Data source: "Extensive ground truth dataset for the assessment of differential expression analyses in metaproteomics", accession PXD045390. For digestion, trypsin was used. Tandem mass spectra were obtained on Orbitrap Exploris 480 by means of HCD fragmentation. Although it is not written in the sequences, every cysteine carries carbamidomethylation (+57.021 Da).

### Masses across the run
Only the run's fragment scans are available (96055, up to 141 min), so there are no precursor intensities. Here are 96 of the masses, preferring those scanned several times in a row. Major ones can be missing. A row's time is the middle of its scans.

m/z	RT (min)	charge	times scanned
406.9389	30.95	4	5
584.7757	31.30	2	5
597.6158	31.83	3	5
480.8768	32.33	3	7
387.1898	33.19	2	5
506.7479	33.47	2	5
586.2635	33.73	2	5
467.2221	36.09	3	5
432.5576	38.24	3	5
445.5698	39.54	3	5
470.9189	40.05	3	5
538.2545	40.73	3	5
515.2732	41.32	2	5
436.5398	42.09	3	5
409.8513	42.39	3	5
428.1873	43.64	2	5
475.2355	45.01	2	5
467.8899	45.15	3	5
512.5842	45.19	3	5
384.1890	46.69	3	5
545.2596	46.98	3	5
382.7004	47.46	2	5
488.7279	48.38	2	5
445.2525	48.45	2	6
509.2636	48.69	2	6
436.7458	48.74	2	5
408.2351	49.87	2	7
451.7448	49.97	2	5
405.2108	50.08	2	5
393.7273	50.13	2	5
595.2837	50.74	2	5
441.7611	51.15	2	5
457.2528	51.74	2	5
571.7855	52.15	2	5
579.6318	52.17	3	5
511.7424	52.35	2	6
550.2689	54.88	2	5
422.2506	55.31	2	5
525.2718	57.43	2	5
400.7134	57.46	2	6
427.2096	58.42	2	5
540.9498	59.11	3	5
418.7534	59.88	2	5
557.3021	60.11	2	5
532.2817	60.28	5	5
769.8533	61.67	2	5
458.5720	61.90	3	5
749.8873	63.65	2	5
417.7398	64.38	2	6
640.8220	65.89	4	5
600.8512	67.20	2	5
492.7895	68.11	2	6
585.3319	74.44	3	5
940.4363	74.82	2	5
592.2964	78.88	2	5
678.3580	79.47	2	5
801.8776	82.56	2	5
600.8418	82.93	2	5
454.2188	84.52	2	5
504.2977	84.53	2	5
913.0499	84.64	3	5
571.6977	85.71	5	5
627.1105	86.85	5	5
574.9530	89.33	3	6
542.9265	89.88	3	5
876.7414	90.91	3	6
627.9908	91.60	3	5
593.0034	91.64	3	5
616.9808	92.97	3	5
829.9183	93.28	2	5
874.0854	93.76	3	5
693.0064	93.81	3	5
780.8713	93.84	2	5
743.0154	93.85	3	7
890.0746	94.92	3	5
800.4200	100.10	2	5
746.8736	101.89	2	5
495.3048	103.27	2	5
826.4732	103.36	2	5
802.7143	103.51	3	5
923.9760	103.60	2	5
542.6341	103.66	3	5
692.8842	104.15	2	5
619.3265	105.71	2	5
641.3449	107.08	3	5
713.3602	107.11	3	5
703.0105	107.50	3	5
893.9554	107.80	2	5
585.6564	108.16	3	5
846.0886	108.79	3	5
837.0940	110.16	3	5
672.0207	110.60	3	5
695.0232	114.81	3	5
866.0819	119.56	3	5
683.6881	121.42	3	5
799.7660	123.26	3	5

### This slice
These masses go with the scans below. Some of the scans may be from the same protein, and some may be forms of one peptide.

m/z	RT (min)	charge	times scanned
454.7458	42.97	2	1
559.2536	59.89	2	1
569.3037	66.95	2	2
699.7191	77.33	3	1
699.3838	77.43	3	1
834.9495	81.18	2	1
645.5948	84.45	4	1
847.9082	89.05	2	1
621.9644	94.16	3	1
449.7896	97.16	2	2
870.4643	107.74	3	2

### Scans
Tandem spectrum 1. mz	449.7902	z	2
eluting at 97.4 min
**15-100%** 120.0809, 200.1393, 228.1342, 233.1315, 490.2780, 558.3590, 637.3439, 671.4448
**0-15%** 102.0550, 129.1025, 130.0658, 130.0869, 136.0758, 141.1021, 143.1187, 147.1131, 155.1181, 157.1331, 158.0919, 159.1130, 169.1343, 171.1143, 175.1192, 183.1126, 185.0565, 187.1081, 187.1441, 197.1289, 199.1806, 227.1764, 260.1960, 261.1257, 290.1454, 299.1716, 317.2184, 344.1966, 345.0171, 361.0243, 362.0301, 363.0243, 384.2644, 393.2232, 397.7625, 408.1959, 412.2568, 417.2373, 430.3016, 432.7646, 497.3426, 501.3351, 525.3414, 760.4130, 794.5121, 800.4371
Peak annotations:
200.1393: a2+
671.4448: y7+
558.3590: y6+
228.1342: b2+
317.2184: y3+
129.1025: y1-H2O+
147.1131: y1+
430.3016: y4+
199.1806: int(IL-CO)
299.1716: int(GALG)
130.0869: y1-NH3+
501.3351: y5+
171.1143: int(LG)
260.1960: y2+
227.1764: int(IL)
143.1187: int(LG-CO)
Peptide: NILGALGLK
Match confidence: 0.99
Also possible: none

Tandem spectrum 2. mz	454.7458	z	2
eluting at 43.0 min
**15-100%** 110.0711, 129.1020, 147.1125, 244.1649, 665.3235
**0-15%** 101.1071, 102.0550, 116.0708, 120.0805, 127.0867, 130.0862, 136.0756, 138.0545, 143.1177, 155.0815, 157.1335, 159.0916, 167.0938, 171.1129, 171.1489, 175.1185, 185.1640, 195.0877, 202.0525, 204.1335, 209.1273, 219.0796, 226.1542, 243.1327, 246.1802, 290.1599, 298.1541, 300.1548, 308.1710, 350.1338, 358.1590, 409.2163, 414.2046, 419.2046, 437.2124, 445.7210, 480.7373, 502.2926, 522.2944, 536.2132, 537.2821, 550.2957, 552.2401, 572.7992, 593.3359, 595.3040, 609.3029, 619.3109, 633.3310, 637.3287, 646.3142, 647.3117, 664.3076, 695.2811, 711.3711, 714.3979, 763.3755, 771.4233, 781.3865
Peak annotations:
244.1649: y2+
665.3235: b6+
129.1020: y1-H2O+
110.0711: imm H
147.1125: y1+
226.1542: y2-H2O+
195.0877: b2+
437.2124: b4+
308.1710: b3+
647.3117: b6-H2O+
130.0862: y1-NH3+
550.2957: b5+
771.4233: y7+
101.1071: imm K
290.1599: b3-H2O+
300.1548: int(GLE)
171.1129: int(GL)
637.3287: a6+
409.2163: a4+
714.3979: y6+
102.0550: imm E
243.1327: int(LE)
167.0938: a2+
143.1177: int(GL-CO)
358.1590: int(EID)
419.2046: b4-H2O+
Peptide: HGLEIDPK
Match confidence: 0.99
Also possible: none

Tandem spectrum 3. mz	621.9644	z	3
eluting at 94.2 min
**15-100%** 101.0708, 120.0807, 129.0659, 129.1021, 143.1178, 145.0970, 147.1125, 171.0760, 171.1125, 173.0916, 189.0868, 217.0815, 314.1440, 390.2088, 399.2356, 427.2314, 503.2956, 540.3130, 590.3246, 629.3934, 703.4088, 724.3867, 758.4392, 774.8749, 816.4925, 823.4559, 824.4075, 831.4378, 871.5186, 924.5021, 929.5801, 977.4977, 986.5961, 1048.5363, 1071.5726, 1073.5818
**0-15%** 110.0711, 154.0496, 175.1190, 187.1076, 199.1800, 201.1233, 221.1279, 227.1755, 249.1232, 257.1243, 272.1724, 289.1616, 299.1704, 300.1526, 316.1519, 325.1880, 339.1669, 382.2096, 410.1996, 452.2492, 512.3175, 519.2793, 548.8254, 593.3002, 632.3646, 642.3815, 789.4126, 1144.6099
Peak annotations:
217.0815: b2+
189.0868: a2+
120.0807: imm F
824.4075: y15++
129.1021: y1-H2O+
1048.5363: y10+
147.1125: y1+
774.8749: y14++
977.4977: y9+
110.0711: imm H
519.2793: y5+
593.3002: y11++
632.3646: y6+
316.1519: b3+
Peptide: SEVESFHAMDVLAEATK
Match confidence: 0.99
Also possible: none
Apparently also in the isolation window: GAQGLLISITGGR (2+, m/z 621.87): b2+ 129.0659, y1+ 175.1190, b3+ 257.1243, y3+ 289.1616, b4+ 314.1440, y4+ 390.2088, b5+ 427.2314, y5+ 503.2956, b6+ 540.3130, y6+ 590.3246, y7+ 703.4088, y8+ 816.4925, y9+ 929.5801, y10+ 986.5961

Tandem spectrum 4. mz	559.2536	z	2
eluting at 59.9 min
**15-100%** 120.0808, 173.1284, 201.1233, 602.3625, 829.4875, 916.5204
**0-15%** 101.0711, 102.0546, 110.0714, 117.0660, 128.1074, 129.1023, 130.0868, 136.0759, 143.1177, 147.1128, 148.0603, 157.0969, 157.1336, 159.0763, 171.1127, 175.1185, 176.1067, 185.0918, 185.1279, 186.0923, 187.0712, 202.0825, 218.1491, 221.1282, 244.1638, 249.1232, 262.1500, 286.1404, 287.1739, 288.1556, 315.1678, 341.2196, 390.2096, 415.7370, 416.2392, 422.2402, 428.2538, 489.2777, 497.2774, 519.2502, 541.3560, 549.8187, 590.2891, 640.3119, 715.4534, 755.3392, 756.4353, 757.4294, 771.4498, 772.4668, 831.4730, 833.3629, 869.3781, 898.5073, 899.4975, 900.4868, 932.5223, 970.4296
Peak annotations:
201.1233: y2-NH3+
120.0808: imm F
869.3781: y8+
221.1282: a2+
129.1023: y1-H2O+
970.4296: y9+
640.3119: y6+
147.1128: y1+
755.3392: y7+
249.1232: b2+
422.2402: y4+
218.1491: y2+
130.0868: y1-NH3+
Peptide: FTNDSMGFAK
Match confidence: 0.99
Also possible: none
Apparently also in the isolation window: TVSGGLLVQSR (2+, m/z 558.82): y1+ 175.1185, y2+ 262.1500, b3+ 288.1556, y3+ 390.2096, y4+ 489.2777, y5+ 602.3625, y7+ 772.4668, y8+ 829.4875, y9+ 916.5204

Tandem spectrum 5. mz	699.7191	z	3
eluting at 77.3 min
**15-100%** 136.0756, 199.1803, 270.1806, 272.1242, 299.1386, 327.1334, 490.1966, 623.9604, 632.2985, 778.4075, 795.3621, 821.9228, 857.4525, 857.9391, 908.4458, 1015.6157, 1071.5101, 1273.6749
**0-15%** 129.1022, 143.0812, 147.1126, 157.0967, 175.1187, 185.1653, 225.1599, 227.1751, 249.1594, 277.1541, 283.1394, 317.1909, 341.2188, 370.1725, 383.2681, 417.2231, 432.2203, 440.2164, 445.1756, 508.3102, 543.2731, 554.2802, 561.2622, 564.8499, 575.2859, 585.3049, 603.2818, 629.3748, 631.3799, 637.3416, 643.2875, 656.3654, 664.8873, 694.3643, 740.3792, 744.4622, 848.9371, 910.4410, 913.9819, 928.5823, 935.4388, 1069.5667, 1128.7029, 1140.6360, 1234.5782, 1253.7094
Peak annotations:
270.1806: b3+
778.4075: y15++
821.9228: y16++
857.4525: y17++
1273.6749: y12+
129.1022: a2+
913.9819: y18++
157.0967: b2+
147.1126: y1+
637.3416: y12++
848.9371: y17-NH3++
383.2681: b4+
694.3643: y13++
Peptide: GVLLASPANPTGTVTDREGLK selected as M+1
Match confidence: 0.90
Also possible: none

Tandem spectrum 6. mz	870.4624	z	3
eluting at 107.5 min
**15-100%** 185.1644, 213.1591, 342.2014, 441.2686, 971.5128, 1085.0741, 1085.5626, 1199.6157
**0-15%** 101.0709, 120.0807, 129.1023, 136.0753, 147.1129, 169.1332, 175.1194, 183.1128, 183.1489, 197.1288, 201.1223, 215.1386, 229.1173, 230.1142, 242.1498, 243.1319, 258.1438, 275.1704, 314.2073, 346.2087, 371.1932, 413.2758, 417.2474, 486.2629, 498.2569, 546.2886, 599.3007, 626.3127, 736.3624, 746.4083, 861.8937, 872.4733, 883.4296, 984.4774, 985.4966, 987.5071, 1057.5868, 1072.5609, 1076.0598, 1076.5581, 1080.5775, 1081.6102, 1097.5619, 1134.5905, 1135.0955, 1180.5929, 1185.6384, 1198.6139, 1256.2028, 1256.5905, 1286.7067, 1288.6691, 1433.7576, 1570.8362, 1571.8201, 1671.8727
Peak annotations:
342.2014: b3+
213.1591: b2+
185.1644: a2+
1085.0741: y20++
971.5128: y9+
441.2686: b4+
1072.5609: y10+
1135.0955: y21++ isotope
413.2758: a4+
201.1223: int(VT)
1286.7067: y12+
243.1319: int(LE)
229.1173: int(EV)
169.1332: int(VP-CO)
417.2474: y4+
129.1023: y1-H2O+
1076.5581: y20-NH3++
1433.7576: y13+
183.1128: int(VT-H2O)
197.1288: int(VP)
546.2886: y5+
1134.5905: y21++
346.2087: y3+
314.2073: a3+
1185.6384: y11+
120.0807: imm F
147.1129: y1+
746.4083: y7+
258.1438: y2-NH3+
275.1704: y2+
1570.8362: y14+
486.2629: y9++
599.3007: int(PVTAET)
101.0709: imm Q
1076.0598: y20-H2O++
1671.8727: y15+
498.2569: int(PVTAE)
215.1386: int(TL)
626.3127: int(PQSLEA)
Peptide: VLEVPVTAETHFTLTPQSLEAAQK
Match confidence: 0.99
Also possible: none

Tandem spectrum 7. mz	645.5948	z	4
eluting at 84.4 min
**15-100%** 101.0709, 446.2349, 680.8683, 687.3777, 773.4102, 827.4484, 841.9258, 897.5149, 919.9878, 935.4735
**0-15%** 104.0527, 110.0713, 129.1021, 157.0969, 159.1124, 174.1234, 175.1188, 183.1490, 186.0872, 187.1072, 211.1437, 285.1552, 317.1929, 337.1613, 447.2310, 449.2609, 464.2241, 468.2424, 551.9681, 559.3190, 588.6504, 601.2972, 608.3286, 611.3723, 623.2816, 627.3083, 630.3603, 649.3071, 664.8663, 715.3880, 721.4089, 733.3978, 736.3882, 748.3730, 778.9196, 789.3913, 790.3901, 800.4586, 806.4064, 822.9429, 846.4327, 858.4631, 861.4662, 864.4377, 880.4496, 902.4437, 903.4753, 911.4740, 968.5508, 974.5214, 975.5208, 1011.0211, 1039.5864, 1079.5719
Peak annotations:
935.4735: b10+
687.3777: y7+
773.4102: y16++
101.0709: imm Q
446.2349: y4+
897.5149: y9+
841.9258: b18++
680.8683: y14++
104.0527: imm M
285.1552: int(VGQ)
183.1490: int(PL-CO)
822.9429: y17++
559.3190: y5+
864.4377: b9+
733.3978: b8+
211.1437: int(PL)
317.1929: y3+
858.4631: y18++
968.5508: y10+
715.3880: b8-H2O+
337.1613: b4+
175.1188: y1+
157.0969: int(VG)
1039.5864: y11+
468.2424: b10++
464.2241: int(PSHAA)
186.0872: int(GQ)
846.4327: b9-H2O+
449.2609: y9++
800.4586: y8+
129.1021: int(VG-CO)
630.3603: y6+
1011.0211: b22++
806.4064: b17++
736.3882: y15-NH3++
110.0713: imm H
Peptide: AAGHPVISMAVGQPSHAAPLGALEAAR
Match confidence: 0.99
Also possible: none

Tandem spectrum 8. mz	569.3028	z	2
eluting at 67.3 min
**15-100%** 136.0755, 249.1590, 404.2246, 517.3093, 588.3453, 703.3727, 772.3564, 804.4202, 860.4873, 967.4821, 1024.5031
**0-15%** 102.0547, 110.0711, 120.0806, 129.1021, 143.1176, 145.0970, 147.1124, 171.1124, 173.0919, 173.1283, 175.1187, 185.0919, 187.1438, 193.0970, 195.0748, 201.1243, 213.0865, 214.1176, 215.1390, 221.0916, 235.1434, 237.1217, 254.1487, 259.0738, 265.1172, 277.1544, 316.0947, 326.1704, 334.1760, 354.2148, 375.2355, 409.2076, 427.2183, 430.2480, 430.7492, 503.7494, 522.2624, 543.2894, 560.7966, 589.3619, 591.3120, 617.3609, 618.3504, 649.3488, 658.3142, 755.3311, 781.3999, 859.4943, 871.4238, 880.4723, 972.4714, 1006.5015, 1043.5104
Peak annotations:
136.0755: imm Y
1024.5031: y10+
804.4202: y8+
703.3727: y7+
404.2246: y4+
588.3453: y6+
967.4821: y9+
517.3093: y5+
171.1124: b2+
175.1187: y1+
143.1176: a2+
265.1172: int(YT)
145.0970: int(TA-CO)
237.1217: int(YT-CO)
173.0919: int(TA)
503.7494: y10-H2O++
334.1760: b3+
1006.5015: y10-H2O+
221.0916: int(GY)
193.0970: int(GY-CO)
Peptide: IGYTDALGTAR
Match confidence: 0.90
Also possible: none

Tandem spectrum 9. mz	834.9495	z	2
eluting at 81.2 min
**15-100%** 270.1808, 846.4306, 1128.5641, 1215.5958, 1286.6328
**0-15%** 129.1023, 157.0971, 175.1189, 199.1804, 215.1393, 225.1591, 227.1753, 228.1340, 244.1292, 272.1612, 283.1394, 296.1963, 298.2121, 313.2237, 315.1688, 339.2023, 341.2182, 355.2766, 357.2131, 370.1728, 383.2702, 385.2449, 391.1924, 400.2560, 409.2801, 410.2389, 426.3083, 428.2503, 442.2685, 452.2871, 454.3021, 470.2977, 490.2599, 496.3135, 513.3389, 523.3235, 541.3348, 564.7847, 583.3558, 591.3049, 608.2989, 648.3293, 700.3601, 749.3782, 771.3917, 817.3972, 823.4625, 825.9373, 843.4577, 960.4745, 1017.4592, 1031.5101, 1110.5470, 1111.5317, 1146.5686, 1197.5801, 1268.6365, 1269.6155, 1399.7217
Peak annotations:
1128.5641: y11+
1215.5958: y12+
270.1808: b3+
846.4306: y8+
1286.6328: y13+
541.3348: b6+
960.4745: y9+
454.3021: b5+
426.3083: a5+
513.3389: a6+
157.0971: b2+
175.1189: y1+
564.7847: y11++
608.2989: y12++
1031.5101: y10+
1399.7217: y14+
129.1023: a2+
523.3235: b6-H2O+
227.1753: int(LL)
648.3293: y6+
391.1924: y3+
283.1394: int(PAN)
490.2599: y4+
1269.6155: y13-NH3+
199.1804: int(LL-CO)
298.2121: int(LLA)
370.1728: int(SPAN)
825.9373: prec-H2O++
272.1612: int(LAS)
1110.5470: y11-H2O+
749.3782: y7+
1197.5801: y12-H2O+
385.2449: int(LLAS)
591.3049: y5+
823.4625: b9+
1111.5317: y11-NH3+
700.3601: y14++
Peptide: GVLLASPANPTGTVTDR
Match confidence: 0.99
Also possible: none

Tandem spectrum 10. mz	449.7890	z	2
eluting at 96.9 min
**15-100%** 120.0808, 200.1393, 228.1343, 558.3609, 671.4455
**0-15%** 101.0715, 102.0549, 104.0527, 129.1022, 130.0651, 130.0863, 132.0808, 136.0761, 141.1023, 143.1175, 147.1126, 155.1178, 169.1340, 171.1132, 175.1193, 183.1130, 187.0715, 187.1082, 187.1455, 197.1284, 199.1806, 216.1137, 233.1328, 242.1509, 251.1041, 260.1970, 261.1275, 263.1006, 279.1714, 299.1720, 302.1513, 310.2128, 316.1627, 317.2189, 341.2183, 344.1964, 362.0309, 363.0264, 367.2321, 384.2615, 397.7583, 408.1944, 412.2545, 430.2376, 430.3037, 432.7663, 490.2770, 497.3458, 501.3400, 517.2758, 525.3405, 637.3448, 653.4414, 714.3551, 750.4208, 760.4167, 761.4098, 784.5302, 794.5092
The same precursor as scan 1 and at about the same time. The peaks in common include scan 1's b2+, y1+, y2+, y3+, y4+, y5+, y6+ and y7+.
Peak annotations:
200.1393: a2+
671.4455: y7+
558.3609: y6+
228.1343: b2+
317.2189: y3+
129.1022: y1-H2O+
147.1126: y1+
430.3037: y4+
299.1720: int(GALG)
501.3400: y5+
260.1970: y2+
130.0863: y1-NH3+
341.2183: b3+
171.1132: int(LG)
242.1509: int(LGA)
784.5302: y8+
143.1175: int(LG-CO)
Peptide: NILGALGLK
Match confidence: 0.99
Also possible: none

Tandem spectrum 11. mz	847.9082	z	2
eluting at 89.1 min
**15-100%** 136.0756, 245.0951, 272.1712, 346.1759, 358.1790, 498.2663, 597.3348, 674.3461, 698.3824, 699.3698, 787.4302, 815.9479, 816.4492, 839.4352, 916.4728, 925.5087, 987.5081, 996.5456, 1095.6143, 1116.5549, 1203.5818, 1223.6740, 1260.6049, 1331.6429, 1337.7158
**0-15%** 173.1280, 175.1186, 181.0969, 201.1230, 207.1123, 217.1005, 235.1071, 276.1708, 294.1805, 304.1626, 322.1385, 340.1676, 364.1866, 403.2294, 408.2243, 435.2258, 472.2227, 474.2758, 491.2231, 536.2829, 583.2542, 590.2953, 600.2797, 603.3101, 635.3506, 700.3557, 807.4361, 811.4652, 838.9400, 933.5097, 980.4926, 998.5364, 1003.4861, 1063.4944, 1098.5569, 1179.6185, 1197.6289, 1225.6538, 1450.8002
Peak annotations:
1260.6049: y12+
136.0756: imm Y
987.5081: y9+
674.3461: y6+
916.4728: y8+
1331.6429: y13+
346.1759: b3-H2O+
1116.5549: y10+
787.4302: y7+
1203.5818: y11+
364.1866: b3+
201.1230: b2+
603.3101: y5+
175.1186: y1+
304.1626: y2+
435.2258: b4+
173.1280: a2+
322.1385: int(SYA)
403.2294: y3+
Peptide: LSYAGSEAEIAEAVER
Match confidence: 0.90
Also possible: none
Apparently also in the isolation window: M[Oxidation]PLNQVANITVPEPR (2+, m/z 847.95): b2+ 245.0951, y2+ 272.1712, b3+ 358.1790, b4+ 472.2227, y4+ 498.2663, y5+ 597.3348, b5+ 600.2797, y6+ 698.3824, y7+ 811.4652, y8+ 925.5087, y9+ 996.5456, y10+ 1095.6143, b10+ 1098.5569, b11+ 1197.6289, y11+ 1223.6740, y12+ 1337.7158, y13+ 1450.8002

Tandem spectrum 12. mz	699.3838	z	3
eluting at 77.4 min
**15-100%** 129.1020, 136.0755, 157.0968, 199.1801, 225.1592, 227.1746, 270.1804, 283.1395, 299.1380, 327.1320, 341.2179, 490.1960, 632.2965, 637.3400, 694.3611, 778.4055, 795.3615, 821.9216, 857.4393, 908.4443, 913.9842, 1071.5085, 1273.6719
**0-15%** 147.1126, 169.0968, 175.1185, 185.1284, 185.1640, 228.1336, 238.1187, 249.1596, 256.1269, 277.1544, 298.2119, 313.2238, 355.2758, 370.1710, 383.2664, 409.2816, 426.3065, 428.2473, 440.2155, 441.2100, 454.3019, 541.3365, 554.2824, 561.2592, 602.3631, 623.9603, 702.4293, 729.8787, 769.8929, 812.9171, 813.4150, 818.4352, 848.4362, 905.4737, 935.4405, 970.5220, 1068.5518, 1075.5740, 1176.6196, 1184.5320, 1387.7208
Against scan 9, this peptide measures about 427.25 Da heavier. Recurring here: scan 9's b2+, b3+, b5+ and b6+. Shifted by that mass: scan 9's y1+ to 602.3631 (y5+ here), y3+ to 818.4352 (y7+ here), y6+ to 1075.5740 (y10+ here), y7+ to 1176.6196 (y11+ here), y8+ to 1273.6719 (y12+ here).
Peak annotations:
270.1804: b3+
778.4055: y15++
857.4393: y17++
821.9216: y16++
1273.6719: y12+
913.9842: y18++
129.1020: a2+
199.1801: int(LL-CO)
157.0968: b2+
283.1395: int(PAN)
227.1746: int(LL)
637.3400: y12++
694.3611: y13++
383.2664: b4+
848.4362: y17-H2O++
426.3065: a5+
1075.5740: y10+
370.1710: int(SPAN)
769.8929: y15-NH3++
454.3019: b5+
818.4352: y7+
813.4150: y16-NH3++
602.3631: y5+
970.5220: y19++
147.1126: y1+
729.8787: y14++
1387.7208: y13+
428.2473: y4-H2O+
185.1284: int(LA)
812.9171: y16-H2O++
1176.6196: y11+
169.0968: int(PA)
905.4737: y18-NH3++
298.2119: int(LLA)
541.3365: b6+
238.1187: int(ASP-H2O)
256.1269: int(ASP)
Peptide: GVLLASPANPTGTVTDREGLK
Match confidence: 0.99
Also possible: none
Apparently also in the isolation window: YYYLYAEDAAR (2+, m/z 699.32): y1+ 175.1185, b2+ 327.1320, b3+ 490.1960, y5+ 561.2592, y6+ 632.2965, y7+ 795.3615, y8+ 908.4443, y9+ 1071.5085

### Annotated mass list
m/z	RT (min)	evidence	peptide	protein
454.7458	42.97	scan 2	HGLEIDPK	aspB
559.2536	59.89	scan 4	FTNDSMGFAK	aspB
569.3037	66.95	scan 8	IGYTDALGTAR	aspB
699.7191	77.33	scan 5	GVLLASPANPTGTVTDREGLK selected as M+1	aspB
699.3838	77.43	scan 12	GVLLASPANPTGTVTDREGLK	aspB
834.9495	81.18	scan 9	GVLLASPANPTGTVTDR	aspB
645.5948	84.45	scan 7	AAGHPVISMAVGQPSHAAPLGALEAAR	aspB
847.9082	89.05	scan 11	LSYAGSEAEIAEAVER	aspB
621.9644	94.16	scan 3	SEVESFHAMDVLAEATK	aspB
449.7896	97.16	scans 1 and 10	NILGALGLK	aspB
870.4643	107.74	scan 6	VLEVPVTAETHFTLTPQSLEAAQK	aspB

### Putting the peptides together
- Scans 1, 2, 3, 4, 5, 6, 7, 8, 9, 10, 11 and 12: 10 peptides of aspartate transaminase (aspB, Q1MHH9, Rhizobium johnstonii). These scans cover residues 18-34, 37-63, 71-81, 94-101, 139-171, 179-199, 338-347 and 374-389 of its 395 residues.